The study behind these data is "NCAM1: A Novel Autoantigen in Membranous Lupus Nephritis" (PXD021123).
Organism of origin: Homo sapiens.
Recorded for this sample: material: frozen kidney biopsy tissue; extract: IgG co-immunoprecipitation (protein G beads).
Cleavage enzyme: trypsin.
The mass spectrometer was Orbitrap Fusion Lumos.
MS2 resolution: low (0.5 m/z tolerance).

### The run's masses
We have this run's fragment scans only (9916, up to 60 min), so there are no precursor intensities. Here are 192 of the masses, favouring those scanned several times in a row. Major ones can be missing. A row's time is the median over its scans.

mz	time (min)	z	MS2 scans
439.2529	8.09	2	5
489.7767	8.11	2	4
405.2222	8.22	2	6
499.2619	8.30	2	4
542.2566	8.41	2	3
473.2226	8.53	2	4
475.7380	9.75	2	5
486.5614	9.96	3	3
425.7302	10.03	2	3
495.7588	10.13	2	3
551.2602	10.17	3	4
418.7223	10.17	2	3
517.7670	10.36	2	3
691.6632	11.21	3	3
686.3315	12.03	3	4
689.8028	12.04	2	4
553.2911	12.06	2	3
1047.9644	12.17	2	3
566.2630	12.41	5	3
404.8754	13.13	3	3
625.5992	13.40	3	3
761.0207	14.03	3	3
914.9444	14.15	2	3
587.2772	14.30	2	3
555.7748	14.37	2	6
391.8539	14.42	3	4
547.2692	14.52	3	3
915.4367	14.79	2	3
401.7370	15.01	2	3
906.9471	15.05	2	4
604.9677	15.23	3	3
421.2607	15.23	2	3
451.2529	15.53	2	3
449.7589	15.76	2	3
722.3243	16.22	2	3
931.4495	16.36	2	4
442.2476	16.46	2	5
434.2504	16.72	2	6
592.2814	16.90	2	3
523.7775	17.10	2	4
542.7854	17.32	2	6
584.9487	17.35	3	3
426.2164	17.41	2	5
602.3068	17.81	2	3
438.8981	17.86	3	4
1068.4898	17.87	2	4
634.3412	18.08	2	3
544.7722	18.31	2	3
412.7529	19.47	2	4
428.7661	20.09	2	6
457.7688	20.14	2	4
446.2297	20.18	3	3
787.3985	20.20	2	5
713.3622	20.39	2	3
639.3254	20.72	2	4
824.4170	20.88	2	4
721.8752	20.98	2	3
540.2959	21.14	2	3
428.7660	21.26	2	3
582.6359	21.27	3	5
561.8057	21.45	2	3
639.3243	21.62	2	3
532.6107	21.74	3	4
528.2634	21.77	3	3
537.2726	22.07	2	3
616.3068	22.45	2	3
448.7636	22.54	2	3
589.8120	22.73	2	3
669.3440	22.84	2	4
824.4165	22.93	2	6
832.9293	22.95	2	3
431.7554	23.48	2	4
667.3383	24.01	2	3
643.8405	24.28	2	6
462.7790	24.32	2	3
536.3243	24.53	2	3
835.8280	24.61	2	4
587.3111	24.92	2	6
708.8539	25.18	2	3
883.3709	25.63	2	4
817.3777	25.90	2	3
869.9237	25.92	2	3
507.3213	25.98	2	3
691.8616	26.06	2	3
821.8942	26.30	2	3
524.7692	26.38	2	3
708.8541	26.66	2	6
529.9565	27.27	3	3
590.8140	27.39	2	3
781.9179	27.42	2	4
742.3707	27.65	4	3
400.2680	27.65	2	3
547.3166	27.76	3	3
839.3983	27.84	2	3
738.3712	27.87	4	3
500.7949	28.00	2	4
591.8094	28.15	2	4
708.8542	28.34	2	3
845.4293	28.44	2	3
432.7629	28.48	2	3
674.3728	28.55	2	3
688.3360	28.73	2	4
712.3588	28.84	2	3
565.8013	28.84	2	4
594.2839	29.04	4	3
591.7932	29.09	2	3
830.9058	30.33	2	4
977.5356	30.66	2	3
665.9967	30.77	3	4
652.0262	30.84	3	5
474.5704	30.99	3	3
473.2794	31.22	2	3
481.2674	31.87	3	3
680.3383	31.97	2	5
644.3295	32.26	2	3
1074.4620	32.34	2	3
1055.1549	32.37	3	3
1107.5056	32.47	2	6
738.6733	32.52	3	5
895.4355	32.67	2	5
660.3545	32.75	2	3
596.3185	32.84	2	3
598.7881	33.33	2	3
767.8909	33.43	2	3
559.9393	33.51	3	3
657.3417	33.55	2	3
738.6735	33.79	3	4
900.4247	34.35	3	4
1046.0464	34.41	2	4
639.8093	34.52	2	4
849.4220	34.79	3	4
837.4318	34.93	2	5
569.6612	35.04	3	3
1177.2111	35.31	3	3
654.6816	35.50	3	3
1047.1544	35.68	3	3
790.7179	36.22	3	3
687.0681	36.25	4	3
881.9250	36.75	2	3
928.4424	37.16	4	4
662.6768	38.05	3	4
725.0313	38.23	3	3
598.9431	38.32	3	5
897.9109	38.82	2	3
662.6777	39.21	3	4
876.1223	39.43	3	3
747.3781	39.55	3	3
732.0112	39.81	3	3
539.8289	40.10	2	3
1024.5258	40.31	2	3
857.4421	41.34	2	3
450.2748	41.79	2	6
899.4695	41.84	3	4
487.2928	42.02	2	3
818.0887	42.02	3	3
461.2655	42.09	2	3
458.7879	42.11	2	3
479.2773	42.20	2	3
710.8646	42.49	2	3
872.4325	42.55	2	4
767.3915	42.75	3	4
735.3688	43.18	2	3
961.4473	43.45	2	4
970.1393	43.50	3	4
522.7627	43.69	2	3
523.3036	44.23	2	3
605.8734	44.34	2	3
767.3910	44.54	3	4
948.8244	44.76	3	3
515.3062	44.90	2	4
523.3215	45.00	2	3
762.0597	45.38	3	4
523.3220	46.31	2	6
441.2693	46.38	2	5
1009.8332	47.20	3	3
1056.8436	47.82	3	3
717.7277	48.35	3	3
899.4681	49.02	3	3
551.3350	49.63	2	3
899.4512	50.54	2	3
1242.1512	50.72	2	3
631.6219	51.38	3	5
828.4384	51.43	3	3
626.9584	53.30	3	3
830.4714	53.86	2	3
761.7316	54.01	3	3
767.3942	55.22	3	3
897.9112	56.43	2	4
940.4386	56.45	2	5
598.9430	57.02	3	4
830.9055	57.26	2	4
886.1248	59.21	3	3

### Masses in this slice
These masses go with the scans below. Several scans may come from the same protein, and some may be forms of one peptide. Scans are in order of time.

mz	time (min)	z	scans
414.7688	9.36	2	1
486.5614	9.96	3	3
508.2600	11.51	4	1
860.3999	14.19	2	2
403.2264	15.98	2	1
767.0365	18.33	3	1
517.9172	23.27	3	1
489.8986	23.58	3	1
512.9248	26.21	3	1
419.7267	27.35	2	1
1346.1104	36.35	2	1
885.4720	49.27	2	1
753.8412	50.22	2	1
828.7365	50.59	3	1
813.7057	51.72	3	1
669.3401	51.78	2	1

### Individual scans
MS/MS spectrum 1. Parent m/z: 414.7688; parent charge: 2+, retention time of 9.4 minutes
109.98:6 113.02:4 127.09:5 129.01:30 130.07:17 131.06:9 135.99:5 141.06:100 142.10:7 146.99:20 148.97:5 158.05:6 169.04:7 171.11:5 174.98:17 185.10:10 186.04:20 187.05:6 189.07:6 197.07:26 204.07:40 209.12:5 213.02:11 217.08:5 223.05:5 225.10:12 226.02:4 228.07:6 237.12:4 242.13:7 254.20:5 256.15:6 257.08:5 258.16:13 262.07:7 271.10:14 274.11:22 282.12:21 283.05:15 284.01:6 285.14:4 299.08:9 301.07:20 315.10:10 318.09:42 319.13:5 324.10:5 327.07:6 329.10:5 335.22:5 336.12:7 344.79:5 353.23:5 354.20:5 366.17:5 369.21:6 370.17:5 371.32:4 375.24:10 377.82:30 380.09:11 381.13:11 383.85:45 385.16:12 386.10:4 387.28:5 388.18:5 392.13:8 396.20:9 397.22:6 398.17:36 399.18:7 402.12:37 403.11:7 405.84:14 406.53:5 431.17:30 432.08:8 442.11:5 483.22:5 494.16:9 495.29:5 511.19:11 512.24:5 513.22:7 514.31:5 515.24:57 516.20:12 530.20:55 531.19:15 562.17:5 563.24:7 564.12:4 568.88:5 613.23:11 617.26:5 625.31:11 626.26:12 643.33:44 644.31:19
Assignment: KGLLELR (0.55); else KGIVNAVK (0.05); else something unlisted (0.40)
Identified fragments (first sequence): 169.04 b2-NH3 | 174.98 y1 | 186.04 b2 | 271.10 a3 or y2-NH3 | 282.12 b3-NH3 | 299.08 b3 | 405.84 prec-H2O++ | 530.20 y4 | 531.19 y4 isotope | 625.31 y5-H2O | 626.26 y5-NH3 or a6 | 643.33 y5 | 644.31 y5 isotope

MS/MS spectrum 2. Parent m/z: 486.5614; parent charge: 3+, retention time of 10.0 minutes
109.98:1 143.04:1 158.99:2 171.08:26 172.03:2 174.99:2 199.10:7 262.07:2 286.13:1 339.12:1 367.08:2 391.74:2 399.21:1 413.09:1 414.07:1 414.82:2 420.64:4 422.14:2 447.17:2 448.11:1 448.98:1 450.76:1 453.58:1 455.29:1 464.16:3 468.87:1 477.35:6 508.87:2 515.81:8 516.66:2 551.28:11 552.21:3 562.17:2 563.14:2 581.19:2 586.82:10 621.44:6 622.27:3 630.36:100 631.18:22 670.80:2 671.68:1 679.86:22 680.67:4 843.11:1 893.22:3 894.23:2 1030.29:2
Assignment: no peptide assigned

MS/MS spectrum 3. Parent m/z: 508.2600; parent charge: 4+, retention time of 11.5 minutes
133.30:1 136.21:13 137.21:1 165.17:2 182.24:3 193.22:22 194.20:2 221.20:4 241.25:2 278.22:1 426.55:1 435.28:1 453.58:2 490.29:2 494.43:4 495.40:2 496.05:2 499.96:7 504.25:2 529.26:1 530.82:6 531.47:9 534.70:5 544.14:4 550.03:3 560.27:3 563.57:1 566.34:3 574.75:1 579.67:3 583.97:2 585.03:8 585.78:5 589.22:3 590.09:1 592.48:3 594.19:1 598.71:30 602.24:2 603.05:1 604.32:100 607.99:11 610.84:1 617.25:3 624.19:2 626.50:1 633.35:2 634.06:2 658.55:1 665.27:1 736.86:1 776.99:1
Assignment: unknown

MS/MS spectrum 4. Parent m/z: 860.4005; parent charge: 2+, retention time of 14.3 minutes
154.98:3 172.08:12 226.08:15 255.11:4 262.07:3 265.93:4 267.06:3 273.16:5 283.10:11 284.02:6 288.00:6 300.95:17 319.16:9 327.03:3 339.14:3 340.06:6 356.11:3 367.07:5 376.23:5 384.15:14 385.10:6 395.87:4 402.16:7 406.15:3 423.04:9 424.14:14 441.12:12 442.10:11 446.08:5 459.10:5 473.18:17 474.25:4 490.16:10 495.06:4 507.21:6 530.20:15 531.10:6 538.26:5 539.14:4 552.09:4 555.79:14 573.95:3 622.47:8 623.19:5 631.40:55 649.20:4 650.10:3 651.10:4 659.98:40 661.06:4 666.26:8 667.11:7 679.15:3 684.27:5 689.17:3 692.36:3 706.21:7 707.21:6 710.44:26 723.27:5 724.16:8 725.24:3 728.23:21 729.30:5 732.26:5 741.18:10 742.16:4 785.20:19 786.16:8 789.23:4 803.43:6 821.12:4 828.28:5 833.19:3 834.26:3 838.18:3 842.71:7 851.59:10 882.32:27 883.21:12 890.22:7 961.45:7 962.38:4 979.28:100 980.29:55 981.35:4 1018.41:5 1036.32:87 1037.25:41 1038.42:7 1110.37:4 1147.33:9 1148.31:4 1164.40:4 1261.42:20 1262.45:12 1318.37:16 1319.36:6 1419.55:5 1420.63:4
Assignment: NGETGPQGPPGPTGPGGDK (0.99)
Identified fragments: 154.98 b2-NH3 | 172.08 b2 | 262.07 y2 | 283.10 b3-H2O | 300.95 b3 | 319.16 y3 | 384.15 y9-H2O++ or b4-H2O | 441.12 b5-H2O | 459.10 b5 | 473.18 y5 | 474.25 y5 isotope | 490.16 y11++ | 530.20 y6 | 531.10 y6 isotope | 631.40 y14++ | 659.98 y15++ | 666.26 b7-H2O | 684.27 b7 | 710.44 y16++ | 723.27 b8-H2O | 724.16 b8-NH3 | 725.24 b8-NH3 isotope | 728.23 y8 | 729.30 y8 isotope | 741.18 b8 | 742.16 b8 isotope | 785.20 y9 | 786.16 y9 isotope | 821.12 b9-NH3 | 838.18 b9 | 882.32 y10 | 883.21 y10 isotope | 979.28 y11 | 980.29 y11 isotope | 1018.41 y12-H2O | 1036.32 y12 | 1037.25 y12 isotope | 1147.33 y13-NH3 | 1148.31 y13-NH3 isotope | 1164.40 y13 | 1261.42 y14 | 1262.45 y14 isotope | 1318.37 y15 | 1319.36 y15 isotope | 1419.55 y16 | 1420.63 y16 isotope

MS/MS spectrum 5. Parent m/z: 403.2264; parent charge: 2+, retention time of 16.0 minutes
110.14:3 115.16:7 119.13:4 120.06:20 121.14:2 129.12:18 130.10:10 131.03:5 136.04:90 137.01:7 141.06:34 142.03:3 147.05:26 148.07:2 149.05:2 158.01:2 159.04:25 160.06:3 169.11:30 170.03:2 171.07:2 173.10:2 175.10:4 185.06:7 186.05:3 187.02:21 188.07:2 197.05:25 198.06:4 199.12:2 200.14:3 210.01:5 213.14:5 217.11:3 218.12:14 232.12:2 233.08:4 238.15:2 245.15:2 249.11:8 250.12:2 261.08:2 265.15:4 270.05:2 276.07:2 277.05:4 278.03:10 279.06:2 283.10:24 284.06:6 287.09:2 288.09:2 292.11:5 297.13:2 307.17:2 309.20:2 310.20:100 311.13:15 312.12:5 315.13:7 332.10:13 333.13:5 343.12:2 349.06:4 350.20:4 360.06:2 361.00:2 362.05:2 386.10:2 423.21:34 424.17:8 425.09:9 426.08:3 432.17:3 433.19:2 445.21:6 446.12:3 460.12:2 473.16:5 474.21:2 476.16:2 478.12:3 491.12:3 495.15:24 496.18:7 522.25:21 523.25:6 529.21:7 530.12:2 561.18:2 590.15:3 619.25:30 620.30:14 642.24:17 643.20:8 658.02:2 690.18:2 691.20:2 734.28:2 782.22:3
Assignment: ADPVLYK (0.99)
Identified fragments: 129.12 y1-H2O | 136.04 imm. Y | 147.05 y1 | 159.04 a2 | 169.11 b2-H2O | 187.02 b2 | 292.11 y2-H2O | 310.20 y2 | 423.21 y3 | 424.17 y3 isotope | 522.25 y4 | 523.25 y4 isotope | 619.25 y5 | 620.30 y5 isotope

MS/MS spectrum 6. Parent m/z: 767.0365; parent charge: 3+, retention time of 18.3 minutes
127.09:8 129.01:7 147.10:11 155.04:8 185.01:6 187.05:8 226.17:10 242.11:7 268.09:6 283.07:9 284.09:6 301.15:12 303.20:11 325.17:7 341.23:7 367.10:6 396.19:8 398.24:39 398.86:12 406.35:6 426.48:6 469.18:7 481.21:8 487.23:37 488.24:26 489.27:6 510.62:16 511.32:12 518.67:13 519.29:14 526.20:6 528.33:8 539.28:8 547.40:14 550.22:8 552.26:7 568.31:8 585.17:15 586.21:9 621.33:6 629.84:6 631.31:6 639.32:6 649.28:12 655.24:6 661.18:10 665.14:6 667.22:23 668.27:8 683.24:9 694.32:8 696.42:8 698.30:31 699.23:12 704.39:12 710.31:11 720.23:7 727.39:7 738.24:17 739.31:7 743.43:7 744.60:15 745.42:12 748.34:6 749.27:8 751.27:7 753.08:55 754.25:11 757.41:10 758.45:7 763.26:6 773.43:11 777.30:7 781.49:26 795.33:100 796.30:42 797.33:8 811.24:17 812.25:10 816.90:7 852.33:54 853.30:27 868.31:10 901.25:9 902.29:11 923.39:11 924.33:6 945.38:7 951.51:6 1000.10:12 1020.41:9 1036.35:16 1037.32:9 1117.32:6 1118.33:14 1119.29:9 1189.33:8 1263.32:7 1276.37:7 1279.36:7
Assignment: GEGGPP(ox)GVAGPP(ox)GGSGPAGP(ox)P(ox)GPQGVK (0.25); else GEGGPP(ox)GVAGPP(ox)GGSGP(ox)AGPP(ox)GPQGVK (0.25); else GEGGP(ox)PGVAGPP(ox)GGSGP(ox)AGPP(ox)GPQGVK (0.10); else GEGGPP(ox)GVAGP(ox)P(ox)GGSGPAGPP(ox)GPQGVK (0.05); else something unlisted (0.35)
Identified fragments (first sequence): 129.01 y1-H2O | 147.10 y1 | 187.05 b2 | 283.07 b4-H2O | 301.15 b4 | 303.20 y3 | 398.24 b5 or b10++ | 511.32 b6 or y5-NH3 | 518.67 y11++ | 528.33 y5 | 547.40 y12++ | 550.22 b7-H2O | 585.17 y6 | 649.28 b8-H2O | 667.22 b8 | 668.27 b8 isotope | 698.30 y7 | 699.23 y7 isotope | 704.39 y16++ | 710.31 a9 | 720.23 b9-H2O | 738.24 b9 | 739.31 b9 isotope | 753.08 y17++ | 777.30 b10-H2O | 781.49 y18++ | 795.33 b10 | 796.30 b10 isotope | 811.24 y8 | 812.25 y8 isotope | 816.90 y19++ | 868.31 y9 | 951.51 y22++ | 1000.10 y23++ | 1036.35 y11 | 1037.32 y11 isotope | 1263.32 b16

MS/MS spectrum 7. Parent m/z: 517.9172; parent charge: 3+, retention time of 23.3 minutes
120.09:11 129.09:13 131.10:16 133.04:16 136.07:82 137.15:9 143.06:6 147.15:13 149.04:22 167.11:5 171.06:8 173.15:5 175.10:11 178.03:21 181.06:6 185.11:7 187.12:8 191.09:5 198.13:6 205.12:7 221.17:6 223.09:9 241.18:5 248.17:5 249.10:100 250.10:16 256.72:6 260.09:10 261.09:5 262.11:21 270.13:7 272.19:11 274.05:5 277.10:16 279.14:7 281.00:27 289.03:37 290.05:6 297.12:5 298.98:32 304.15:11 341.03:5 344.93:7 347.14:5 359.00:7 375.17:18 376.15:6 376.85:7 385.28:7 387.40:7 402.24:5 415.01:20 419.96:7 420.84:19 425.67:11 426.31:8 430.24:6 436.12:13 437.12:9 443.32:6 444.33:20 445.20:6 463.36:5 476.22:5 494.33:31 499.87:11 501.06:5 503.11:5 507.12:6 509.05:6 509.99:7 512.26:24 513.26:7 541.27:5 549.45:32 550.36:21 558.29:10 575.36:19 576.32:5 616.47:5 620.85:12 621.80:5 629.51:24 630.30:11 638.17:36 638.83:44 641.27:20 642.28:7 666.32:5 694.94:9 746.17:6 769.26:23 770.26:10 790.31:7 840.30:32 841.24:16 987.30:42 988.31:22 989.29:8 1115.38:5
Assignment: YIC(cam)QFAQEHISR (0.99)
Identified fragments: 120.09 imm. F | 136.07 imm. Y | 175.10 y1 | 249.10 a2 | 262.11 y2 | 277.10 b2 | 281.00 y7+++ | 375.17 y3 | 385.28 y6++ | 420.84 y7++ | 494.33 y8++ | 512.26 y4 | 513.26 y4 isotope | 549.45 y9-H2O++ | 558.29 y9++ | 638.17 y10++ | 641.27 y5 | 642.28 y5 isotope | 694.94 y11++ | 769.26 y6 | 770.26 y6 isotope | 840.30 y7 | 841.24 y7 isotope | 987.30 y8 | 988.31 y8 isotope

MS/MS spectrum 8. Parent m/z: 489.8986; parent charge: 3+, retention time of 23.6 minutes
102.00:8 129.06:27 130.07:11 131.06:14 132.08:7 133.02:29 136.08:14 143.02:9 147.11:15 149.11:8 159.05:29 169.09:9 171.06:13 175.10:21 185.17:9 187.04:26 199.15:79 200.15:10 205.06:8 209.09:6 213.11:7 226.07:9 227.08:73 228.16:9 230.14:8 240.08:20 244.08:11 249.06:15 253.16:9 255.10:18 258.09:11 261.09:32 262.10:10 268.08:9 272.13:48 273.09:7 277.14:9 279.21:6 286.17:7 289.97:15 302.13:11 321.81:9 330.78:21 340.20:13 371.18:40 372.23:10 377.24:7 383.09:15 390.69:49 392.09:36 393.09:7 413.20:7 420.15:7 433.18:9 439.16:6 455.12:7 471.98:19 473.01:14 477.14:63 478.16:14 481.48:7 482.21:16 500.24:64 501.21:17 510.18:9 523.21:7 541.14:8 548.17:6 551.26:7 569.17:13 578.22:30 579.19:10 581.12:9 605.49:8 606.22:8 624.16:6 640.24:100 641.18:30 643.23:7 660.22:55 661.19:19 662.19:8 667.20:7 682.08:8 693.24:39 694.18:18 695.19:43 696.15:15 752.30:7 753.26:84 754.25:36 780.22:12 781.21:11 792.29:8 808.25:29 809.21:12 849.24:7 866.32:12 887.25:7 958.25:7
Assignment: AWDHAGGLC(cam)EVPR (0.99)
Identified fragments: 159.05 imm. W | 175.10 y1 | 230.14 a2 | 240.08 b2-H2O | 255.10 y2-NH3 | 258.09 b2 | 272.13 y2 | 330.78 y5++ | 371.18 y3 | 372.23 y3 isotope | 500.24 y4 | 501.21 y4 isotope | 510.18 b4 | 548.17 y10++ | 581.12 b5 | 643.23 y5-NH3 | 660.22 y5 | 661.19 y5 isotope | 695.19 b7 | 696.15 b7 isotope | 808.25 b8 | 809.21 b8 isotope | 887.25 y8

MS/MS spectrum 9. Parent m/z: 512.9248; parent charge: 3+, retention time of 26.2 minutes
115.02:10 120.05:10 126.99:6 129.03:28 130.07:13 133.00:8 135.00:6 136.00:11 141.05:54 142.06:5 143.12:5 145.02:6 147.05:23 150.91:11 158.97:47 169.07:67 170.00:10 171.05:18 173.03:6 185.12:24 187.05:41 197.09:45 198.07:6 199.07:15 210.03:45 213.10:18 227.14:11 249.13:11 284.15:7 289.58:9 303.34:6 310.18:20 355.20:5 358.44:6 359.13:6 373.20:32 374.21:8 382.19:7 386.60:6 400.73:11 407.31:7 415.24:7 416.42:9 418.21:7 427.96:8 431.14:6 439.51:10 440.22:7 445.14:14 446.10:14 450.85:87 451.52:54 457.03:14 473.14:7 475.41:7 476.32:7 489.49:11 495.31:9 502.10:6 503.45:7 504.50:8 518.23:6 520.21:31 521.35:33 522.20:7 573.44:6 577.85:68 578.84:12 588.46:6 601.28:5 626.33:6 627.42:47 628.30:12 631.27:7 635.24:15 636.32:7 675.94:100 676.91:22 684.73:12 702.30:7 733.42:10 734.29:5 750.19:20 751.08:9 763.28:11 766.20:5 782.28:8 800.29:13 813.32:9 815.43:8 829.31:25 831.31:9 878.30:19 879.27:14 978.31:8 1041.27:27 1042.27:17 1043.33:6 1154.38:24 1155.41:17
Against scan 5, the neutral mass is about 731.31 Da heavier. Recurring here: that scan's b2 and y1. Moved by the same mass: scan 5's y2 to 1041.27 (y8 here), y3 to 1154.38 (y9 here).
Assignment: ADPVLYKDDFPEK (0.99)
Identified fragments: 120.05 imm. F | 129.03 y1-H2O | 136.00 imm. Y | 147.05 y1 | 158.97 a2 | 169.07 b2-H2O | 187.05 b2 | 284.15 b3 | 373.20 y3 | 374.21 y3 isotope | 439.51 y7++ | 450.85 y11+++ | 451.52 b8++ | 489.49 y12+++ | 502.10 y4-H2O | 520.21 y4 | 521.35 y8++ | 577.85 y9++ | 627.42 y10++ | 635.24 y5 | 636.32 y5 isotope | 675.94 y11++ | 733.42 y12++ | 750.19 y6 | 751.08 y6 isotope | 878.30 y7 | 1041.27 y8 | 1042.27 y8 isotope | 1154.38 y9 | 1155.41 y9 isotope

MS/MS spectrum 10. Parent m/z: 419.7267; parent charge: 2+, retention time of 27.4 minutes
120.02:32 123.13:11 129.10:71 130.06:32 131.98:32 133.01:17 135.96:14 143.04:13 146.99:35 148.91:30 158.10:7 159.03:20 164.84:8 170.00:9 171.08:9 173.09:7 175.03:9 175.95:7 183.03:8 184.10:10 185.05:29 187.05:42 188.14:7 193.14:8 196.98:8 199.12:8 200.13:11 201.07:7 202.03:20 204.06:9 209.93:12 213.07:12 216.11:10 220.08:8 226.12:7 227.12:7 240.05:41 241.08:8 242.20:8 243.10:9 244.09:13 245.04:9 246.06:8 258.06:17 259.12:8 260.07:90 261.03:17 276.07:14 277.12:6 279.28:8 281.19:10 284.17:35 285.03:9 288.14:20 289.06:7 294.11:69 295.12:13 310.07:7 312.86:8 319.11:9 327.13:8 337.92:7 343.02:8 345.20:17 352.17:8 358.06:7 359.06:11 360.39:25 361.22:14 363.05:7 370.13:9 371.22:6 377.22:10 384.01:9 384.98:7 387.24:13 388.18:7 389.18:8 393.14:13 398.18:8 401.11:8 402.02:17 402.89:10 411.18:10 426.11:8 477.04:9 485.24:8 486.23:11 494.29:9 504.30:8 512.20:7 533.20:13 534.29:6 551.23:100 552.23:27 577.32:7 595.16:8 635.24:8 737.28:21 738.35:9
Assignment: TWGTVFK (0.99)
Identified fragments: 120.02 imm. F | 129.10 y1-H2O | 146.99 y1 | 159.03 imm. W | 260.07 a2 | 276.07 y2-H2O or y5++ | 288.14 b2 | 294.11 y2 | 327.13 b3-H2O | 345.20 b3 | 393.14 y3 | 494.29 y4 | 533.20 y5-H2O | 551.23 y5 | 552.23 y5 isotope | 737.28 y6 | 738.35 y6 isotope

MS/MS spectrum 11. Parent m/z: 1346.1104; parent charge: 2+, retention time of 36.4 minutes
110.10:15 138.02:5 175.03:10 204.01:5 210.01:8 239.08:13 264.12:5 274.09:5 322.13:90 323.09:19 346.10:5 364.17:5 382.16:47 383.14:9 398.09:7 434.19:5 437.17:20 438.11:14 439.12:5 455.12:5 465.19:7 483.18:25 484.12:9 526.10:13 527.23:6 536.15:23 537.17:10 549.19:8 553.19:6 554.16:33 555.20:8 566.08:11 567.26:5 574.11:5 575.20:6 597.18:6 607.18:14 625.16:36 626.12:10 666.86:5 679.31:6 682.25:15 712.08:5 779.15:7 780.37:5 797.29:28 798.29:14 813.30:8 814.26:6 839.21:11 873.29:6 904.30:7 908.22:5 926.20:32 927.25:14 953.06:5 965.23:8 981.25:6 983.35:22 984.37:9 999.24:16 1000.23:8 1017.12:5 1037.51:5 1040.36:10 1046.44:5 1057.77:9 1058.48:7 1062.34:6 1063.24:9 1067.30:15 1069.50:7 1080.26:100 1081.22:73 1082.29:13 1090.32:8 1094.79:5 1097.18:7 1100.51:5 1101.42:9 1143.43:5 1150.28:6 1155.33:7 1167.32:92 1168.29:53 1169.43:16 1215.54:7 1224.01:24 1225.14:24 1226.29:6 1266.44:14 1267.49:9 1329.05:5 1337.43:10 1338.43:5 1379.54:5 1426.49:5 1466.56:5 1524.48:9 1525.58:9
Assignment: LMHTAAGDEGGGQSLVSPGSC(cam)LEDFR (0.99)
Identified fragments: 110.10 imm. H | 175.03 y1 | 322.13 y2 | 364.17 b3-H2O | 382.16 b3 | 383.14 b3 isotope | 437.17 y3 | 455.12 a4 | 465.19 b4-H2O | 483.18 b4 | 484.12 b4 isotope | 526.10 a5 | 536.15 b5-H2O | 537.17 b5-H2O isotope | 549.19 y4-NH3 | 554.16 b5 | 555.20 b5 isotope | 566.08 y4 | 567.26 y4 isotope | 597.18 a6 | 607.18 b6-H2O | 625.16 b6 | 626.12 b6 isotope | 679.31 y5 | 682.25 b7 | 797.29 b8 | 798.29 b8 isotope | 839.21 y6 | 926.20 y7 or b9 | 983.35 y8 or b10 | 1040.36 b11 | 1062.34 y9-H2O | 1080.26 y9 | 1081.22 y9 isotope | 1167.32 y10 | 1168.29 y10 isotope | 1224.01 y24++ | 1266.44 y11 | 1267.49 y11 isotope | 1379.54 y12 | 1466.56 y13 | 1524.48 b16 | 1525.58 b16 isotope

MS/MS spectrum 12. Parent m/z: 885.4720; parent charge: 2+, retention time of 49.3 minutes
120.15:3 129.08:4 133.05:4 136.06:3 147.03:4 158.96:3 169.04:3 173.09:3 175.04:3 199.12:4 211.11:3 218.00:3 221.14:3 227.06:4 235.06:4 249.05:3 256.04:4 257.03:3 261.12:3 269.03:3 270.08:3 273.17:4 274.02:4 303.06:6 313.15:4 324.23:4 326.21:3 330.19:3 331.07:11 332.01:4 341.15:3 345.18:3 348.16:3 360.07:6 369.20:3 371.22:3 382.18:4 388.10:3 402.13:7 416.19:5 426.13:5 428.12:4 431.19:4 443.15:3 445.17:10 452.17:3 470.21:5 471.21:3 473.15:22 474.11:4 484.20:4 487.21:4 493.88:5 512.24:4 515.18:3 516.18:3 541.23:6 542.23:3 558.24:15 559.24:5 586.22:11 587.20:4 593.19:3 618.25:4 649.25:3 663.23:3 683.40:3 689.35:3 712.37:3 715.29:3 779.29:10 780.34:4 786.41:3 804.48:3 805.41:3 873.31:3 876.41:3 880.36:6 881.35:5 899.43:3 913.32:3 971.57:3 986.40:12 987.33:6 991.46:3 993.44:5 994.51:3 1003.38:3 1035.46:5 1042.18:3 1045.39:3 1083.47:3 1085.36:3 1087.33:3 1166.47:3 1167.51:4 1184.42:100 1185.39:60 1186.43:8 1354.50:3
Assignment: AALC(cam)GIPTPSLASGLWR (0.99)
Identified fragments: 158.96 imm. W | 175.04 y1 | 256.04 b3 | 388.10 a4 | 416.19 b4 | 445.17 a5 or y8++ | 473.15 b5 | 558.24 a6 | 586.22 b6 | 587.20 b6 isotope | 618.25 y5 | 683.40 b7 | 689.35 y6 | 986.40 y9 | 987.33 y9 isotope | 1167.51 y11-NH3 | 1184.42 y11 | 1185.39 y11 isotope

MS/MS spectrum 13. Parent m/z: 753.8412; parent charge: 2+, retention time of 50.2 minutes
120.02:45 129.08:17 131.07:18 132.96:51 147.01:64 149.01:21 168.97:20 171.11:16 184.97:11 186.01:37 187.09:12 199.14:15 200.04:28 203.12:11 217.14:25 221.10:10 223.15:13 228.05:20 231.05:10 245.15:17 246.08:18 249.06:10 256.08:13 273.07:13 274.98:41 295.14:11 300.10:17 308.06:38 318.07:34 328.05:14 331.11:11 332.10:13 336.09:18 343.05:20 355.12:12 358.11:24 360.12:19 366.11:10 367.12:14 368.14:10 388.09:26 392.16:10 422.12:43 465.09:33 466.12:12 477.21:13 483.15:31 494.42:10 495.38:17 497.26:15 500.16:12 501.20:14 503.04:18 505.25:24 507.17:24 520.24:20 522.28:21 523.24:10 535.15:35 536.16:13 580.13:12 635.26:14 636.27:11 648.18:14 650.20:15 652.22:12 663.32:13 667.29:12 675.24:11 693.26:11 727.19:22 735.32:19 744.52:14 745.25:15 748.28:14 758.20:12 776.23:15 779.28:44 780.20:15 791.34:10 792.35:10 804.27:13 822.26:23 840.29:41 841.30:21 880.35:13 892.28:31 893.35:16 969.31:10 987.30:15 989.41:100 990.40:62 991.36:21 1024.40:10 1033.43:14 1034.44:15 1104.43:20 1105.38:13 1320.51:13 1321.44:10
Assignment: FSTM(ox)PFLFC(cam)NIN (0.99)
Identified fragments: 132.96 y1 | 217.14 b2-H2O | 228.05 y2-H2O | 246.08 y2 | 308.06 a3 | 318.07 b3-H2O | 336.09 b3 | 343.05 y3-NH3 | 360.12 y3 | 465.09 b4-H2O | 466.12 b4-H2O isotope | 483.15 b4 | 520.24 y4 | 580.13 b5 | 650.20 y5-NH3 | 667.29 y5 | 727.19 b6 | 822.26 b7-H2O | 840.29 b7 | 841.30 b7 isotope | 969.31 b8-H2O | 987.30 b8 | 1024.40 y8

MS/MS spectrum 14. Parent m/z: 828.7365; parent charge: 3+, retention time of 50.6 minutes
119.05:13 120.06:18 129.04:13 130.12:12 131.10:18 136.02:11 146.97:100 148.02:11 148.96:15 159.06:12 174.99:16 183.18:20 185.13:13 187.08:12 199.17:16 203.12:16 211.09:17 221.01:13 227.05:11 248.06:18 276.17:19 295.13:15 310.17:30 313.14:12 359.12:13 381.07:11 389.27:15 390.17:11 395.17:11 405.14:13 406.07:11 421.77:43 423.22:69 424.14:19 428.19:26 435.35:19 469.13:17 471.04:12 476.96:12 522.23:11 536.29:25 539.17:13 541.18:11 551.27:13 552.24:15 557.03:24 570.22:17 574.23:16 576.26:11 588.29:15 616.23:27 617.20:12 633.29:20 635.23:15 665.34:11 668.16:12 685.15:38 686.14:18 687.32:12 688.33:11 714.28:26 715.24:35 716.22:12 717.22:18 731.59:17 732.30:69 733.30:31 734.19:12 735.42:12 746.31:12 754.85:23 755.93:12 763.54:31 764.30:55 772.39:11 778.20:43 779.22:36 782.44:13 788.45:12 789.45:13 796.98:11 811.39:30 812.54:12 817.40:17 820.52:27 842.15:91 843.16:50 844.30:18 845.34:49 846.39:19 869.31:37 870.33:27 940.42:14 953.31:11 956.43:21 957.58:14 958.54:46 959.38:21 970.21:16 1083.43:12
Assignment: QFFPIVIIPTNDEQPEM(ox)FM(ox)R (0.98)
Identified fragments: 120.06 imm. F | 174.99 y1 | 248.06 a2 | 276.17 b2 | 395.17 a3 | 405.14 b3-H2O | 421.77 y6++ | 423.22 b3 | 424.14 b3 isotope | 469.13 y3 | 616.23 y4 | 617.20 y4 isotope | 633.29 b5 | 715.24 y11++ | 732.30 b6 | 733.30 b6 isotope | 764.30 y12++ | 820.52 y13++ | 842.15 y6 | 843.16 y6 isotope | 845.34 b7 | 846.39 b7 isotope | 958.54 b8 | 959.38 b8 isotope | 970.21 y7

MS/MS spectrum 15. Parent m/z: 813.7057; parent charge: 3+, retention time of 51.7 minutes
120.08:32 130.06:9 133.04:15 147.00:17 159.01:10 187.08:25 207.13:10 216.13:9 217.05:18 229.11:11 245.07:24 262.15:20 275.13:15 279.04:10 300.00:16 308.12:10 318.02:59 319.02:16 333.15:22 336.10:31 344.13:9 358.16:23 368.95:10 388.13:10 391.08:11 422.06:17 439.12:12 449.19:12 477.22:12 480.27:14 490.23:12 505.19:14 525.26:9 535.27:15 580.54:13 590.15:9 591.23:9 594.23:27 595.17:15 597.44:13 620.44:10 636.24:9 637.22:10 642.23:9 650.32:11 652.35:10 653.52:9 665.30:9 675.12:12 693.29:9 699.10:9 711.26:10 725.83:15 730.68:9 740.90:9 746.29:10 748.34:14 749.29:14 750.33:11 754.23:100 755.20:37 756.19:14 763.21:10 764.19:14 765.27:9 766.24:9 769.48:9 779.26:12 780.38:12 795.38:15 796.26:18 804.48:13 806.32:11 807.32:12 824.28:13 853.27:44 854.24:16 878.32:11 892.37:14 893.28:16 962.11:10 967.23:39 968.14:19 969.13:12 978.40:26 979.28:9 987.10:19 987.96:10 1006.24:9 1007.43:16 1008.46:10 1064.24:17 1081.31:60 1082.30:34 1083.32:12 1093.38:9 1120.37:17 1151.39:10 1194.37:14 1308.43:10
Assignment: FSTMPFLFC(cam)NINNVC(cam)NFASR (0.99)
Identified fragments: 120.08 imm. F | 217.05 b2-H2O | 245.07 y2-NH3 | 262.15 y2 | 308.12 a3 | 318.02 b3-H2O | 333.15 y3 | 336.10 b3 | 439.12 a4 | 480.27 y4 | 594.23 y5 | 711.26 b6 | 754.23 y6 | 755.20 y6 isotope | 806.32 b7-H2O | 824.28 b7 | 853.27 y7 | 854.24 y7 isotope | 967.23 y8 | 968.14 y8 isotope | 987.10 y16++ | 1081.31 y9 | 1082.30 y9 isotope

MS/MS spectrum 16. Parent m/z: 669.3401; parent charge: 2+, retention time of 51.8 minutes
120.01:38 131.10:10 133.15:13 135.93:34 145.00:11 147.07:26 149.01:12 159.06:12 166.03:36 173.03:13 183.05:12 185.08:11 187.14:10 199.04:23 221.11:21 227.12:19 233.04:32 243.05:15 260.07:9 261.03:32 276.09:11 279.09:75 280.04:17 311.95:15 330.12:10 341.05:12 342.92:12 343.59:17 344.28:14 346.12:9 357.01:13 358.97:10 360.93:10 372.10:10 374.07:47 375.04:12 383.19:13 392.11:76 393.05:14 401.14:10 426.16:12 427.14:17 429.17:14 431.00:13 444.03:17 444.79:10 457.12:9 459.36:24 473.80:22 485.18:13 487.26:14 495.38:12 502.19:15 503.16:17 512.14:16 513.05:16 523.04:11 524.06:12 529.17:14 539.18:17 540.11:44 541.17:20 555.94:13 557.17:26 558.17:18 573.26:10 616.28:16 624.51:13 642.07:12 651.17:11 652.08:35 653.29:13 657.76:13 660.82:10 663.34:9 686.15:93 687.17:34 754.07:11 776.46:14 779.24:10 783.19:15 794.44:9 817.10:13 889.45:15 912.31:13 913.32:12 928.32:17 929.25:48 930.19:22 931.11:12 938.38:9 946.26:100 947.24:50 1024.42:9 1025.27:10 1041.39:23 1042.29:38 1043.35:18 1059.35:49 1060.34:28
Assignment: QNSNIEPYLIF (0.99)
Identified fragments: 120.01 imm. F | 135.93 imm. Y | 166.03 y1 | 243.05 b2 | 261.03 y2-H2O | 279.09 y2 | 311.95 b3-H2O | 330.12 b3 | 374.07 y3-H2O | 375.04 y3-H2O isotope | 392.11 y3 | 393.05 y3 isotope | 444.03 b4 | 540.11 b5-NH3 | 541.17 b5-NH3 isotope | 557.17 b5 | 652.08 y5 | 686.15 b6 | 687.17 b6 isotope | 783.19 b7 | 928.32 b8-H2O | 929.25 b8-NH3 | 930.19 b8-NH3 isotope | 946.26 b8 | 947.24 b8 isotope | 1041.39 b9-H2O | 1059.35 b9 | 1060.34 b9 isotope

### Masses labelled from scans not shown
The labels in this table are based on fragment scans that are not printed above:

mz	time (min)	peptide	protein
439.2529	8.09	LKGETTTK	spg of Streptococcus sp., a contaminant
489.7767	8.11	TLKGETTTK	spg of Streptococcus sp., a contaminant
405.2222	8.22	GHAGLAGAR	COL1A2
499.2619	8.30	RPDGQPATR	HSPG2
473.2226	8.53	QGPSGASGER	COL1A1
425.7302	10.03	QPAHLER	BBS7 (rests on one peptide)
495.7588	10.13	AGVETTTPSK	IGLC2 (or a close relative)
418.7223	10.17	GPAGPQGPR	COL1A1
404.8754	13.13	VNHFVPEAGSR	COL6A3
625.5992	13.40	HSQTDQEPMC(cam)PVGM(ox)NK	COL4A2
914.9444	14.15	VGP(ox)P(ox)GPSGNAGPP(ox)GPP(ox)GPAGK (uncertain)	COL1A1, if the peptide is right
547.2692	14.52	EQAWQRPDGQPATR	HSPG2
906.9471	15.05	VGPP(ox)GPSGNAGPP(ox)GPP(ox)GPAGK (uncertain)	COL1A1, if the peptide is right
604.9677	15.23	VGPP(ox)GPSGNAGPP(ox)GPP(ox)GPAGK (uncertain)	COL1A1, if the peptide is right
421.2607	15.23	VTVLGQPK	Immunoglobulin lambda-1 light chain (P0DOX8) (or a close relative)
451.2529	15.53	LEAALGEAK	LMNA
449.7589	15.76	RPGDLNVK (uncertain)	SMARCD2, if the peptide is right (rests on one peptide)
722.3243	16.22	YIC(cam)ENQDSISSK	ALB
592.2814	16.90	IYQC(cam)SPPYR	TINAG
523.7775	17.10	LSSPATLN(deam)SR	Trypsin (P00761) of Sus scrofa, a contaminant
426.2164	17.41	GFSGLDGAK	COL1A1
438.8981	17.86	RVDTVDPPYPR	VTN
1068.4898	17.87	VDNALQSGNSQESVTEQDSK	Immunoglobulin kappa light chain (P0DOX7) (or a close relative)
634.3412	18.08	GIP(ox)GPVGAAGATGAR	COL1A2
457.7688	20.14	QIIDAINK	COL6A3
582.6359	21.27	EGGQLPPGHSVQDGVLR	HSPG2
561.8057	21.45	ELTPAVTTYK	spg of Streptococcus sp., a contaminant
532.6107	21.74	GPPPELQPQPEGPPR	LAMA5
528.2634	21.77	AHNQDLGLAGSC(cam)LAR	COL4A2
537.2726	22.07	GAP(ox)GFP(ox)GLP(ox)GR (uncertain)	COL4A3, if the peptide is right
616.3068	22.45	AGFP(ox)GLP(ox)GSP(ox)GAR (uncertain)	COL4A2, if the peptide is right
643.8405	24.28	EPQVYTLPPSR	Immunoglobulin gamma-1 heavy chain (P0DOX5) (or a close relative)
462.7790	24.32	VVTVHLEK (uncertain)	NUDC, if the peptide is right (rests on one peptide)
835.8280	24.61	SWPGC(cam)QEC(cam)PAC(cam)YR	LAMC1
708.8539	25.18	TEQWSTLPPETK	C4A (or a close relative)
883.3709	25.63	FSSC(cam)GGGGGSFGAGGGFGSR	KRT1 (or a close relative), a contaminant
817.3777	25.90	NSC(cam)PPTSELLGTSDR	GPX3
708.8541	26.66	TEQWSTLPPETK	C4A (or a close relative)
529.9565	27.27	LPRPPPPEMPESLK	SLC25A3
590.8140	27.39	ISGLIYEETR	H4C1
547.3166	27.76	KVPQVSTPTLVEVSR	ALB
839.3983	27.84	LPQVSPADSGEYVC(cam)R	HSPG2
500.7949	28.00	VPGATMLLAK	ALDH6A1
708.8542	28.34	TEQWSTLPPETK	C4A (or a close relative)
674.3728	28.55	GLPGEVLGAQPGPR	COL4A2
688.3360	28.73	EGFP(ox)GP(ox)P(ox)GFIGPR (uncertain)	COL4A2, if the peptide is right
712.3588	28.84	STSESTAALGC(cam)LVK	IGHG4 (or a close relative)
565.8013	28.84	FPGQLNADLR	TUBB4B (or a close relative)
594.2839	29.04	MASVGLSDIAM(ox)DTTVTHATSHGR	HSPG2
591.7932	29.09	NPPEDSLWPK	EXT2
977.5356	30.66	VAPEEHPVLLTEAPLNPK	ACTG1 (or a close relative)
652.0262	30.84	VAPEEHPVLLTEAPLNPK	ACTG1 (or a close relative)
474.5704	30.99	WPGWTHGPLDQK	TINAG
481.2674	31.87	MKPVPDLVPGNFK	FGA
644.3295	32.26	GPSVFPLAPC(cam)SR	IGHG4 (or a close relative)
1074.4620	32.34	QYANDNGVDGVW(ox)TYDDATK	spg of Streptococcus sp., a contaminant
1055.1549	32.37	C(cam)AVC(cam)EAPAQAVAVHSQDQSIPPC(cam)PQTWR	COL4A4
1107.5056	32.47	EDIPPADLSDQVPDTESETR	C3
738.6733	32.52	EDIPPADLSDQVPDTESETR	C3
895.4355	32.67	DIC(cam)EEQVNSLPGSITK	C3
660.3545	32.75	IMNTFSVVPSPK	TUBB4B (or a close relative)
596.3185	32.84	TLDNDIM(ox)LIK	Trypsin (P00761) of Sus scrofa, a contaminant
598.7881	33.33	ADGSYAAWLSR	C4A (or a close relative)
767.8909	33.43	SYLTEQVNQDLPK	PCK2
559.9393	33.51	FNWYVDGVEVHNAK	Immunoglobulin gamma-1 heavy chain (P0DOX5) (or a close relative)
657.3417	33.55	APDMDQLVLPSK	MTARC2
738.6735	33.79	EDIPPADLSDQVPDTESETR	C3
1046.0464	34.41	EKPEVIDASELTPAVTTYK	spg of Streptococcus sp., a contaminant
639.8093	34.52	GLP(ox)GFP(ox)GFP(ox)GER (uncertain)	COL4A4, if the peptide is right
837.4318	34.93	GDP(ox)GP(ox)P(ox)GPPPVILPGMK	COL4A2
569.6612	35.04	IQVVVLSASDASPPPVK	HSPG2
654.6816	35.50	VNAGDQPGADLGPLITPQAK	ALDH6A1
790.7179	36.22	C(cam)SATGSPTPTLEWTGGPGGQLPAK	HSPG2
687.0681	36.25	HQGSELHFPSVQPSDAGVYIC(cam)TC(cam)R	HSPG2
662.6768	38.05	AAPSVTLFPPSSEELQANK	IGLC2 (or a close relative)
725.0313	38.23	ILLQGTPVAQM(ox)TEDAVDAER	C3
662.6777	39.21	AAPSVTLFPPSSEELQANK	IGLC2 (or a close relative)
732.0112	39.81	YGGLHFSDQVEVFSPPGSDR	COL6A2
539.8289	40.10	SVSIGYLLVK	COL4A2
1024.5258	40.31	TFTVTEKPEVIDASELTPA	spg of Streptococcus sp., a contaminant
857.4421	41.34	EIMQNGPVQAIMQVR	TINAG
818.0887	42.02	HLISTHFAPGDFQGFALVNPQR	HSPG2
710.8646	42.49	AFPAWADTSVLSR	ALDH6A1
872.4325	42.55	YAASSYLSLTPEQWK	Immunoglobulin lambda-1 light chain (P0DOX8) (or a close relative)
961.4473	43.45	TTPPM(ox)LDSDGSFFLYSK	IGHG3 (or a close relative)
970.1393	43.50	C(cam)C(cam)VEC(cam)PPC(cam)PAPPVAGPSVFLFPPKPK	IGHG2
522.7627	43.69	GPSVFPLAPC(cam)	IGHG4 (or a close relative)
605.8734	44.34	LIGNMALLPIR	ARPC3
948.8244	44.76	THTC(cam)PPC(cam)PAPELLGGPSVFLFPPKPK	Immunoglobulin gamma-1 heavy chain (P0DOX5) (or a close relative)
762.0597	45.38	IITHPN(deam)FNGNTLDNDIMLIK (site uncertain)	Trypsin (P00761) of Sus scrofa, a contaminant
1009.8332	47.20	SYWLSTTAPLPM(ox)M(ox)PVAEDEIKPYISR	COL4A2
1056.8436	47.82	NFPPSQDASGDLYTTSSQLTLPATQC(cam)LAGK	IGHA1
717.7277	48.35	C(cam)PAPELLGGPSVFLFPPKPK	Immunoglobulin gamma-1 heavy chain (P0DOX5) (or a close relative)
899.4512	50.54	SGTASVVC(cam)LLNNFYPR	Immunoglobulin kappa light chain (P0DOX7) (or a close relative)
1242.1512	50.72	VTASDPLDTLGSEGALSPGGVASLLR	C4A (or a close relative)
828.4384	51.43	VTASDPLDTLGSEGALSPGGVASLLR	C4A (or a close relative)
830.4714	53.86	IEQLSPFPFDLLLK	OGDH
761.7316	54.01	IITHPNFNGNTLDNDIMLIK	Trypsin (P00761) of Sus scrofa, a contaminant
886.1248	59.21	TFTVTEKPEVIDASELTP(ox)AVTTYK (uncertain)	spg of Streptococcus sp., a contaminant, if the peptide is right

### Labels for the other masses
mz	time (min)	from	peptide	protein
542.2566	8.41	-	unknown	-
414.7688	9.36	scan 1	KGLLELR (uncertain)	-
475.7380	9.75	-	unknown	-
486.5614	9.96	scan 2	unknown	-
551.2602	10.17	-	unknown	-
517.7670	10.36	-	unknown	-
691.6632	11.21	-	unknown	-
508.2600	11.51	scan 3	unknown	-
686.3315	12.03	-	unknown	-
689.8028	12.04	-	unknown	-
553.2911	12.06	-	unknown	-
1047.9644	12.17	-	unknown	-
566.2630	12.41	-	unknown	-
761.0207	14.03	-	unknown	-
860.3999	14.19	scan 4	NGETGPQGPPGPTGPGGDK	COL3A1
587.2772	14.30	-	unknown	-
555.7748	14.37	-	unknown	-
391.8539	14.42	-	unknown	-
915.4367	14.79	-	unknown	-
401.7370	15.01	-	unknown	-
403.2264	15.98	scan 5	ADPVLYK	EXT2
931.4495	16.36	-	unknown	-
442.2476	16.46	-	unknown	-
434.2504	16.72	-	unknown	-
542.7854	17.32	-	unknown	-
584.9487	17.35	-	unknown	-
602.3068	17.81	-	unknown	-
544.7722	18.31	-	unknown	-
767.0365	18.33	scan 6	GEGGPP(ox)GVAGPP(ox)GGSGPAGP(ox)P(ox)GPQGVK (only a guess)	COL3A1, if the peptide is right
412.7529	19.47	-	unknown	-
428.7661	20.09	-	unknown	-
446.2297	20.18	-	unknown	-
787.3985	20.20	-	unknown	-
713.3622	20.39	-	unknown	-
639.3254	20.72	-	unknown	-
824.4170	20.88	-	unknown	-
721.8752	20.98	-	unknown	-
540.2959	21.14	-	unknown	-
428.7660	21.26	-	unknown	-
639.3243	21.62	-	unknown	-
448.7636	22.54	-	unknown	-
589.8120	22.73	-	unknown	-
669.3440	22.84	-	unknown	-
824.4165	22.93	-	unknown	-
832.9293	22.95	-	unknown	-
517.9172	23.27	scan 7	YIC(cam)QFAQEHISR	CLEC18B (or a close relative)
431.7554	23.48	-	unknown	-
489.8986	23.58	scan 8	AWDHAGGLC(cam)EVPR	CLEC18B (or a close relative)
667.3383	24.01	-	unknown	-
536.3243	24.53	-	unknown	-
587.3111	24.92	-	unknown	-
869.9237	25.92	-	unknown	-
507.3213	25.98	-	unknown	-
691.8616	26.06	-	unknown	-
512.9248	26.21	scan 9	ADPVLYKDDFPEK	EXT2
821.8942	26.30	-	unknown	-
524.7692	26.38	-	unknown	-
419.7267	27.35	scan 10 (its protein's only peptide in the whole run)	TWGTVFK	PAH (rests on one peptide)
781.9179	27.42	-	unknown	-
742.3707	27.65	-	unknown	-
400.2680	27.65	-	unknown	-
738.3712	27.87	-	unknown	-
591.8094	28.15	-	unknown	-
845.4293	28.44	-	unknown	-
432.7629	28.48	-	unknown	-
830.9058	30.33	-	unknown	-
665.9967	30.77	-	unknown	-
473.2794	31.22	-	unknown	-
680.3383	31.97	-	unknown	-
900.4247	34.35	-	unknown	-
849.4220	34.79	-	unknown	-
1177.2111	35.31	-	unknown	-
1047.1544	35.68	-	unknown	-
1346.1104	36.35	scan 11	LMHTAAGDEGGGQSLVSPGSC(cam)LEDFR	COL4A2
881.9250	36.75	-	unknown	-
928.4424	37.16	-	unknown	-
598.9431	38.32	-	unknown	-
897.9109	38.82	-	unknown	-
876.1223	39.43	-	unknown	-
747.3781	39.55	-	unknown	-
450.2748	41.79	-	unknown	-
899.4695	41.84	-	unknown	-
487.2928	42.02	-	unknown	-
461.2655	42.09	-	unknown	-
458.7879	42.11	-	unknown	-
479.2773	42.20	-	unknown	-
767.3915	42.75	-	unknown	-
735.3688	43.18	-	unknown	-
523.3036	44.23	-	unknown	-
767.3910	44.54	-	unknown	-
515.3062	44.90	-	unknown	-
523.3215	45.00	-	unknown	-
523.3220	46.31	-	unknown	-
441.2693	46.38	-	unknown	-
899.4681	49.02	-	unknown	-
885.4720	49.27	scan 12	AALC(cam)GIPTPSLASGLWR	CLEC18B (or a close relative)
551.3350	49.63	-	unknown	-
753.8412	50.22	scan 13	FSTM(ox)PFLFC(cam)NIN	COL4A1
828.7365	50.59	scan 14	QFFPIVIIPTNDEQPEM(ox)FM(ox)R	FREM2
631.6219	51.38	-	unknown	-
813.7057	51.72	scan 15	FSTMPFLFC(cam)NINNVC(cam)NFASR	COL4A1
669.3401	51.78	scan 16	QNSNIEPYLIF	LRP2
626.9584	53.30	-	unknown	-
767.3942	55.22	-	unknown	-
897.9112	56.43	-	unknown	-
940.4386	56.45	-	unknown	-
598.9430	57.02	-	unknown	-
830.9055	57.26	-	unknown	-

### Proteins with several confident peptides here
- Scans 5 and 9: 2 peptides of Exostosin-2 (EXT2, Q93063). These scans cover residues 696-708 of its 718 residues.
- Scans 7, 8 and 12: 3 peptides of C-type lectin domain family 18 member B (CLEC18B, Q6UXF7). These scans cover residues 86-102, 217-229 and 439-450 of its 455 residues. Each could also come from a close relative.
- Scans 13 and 15: 2 peptides of Collagen alpha-1(IV) chain (COL4A1, P02462). These scans cover residues 1497-1516 of its 1669 residues.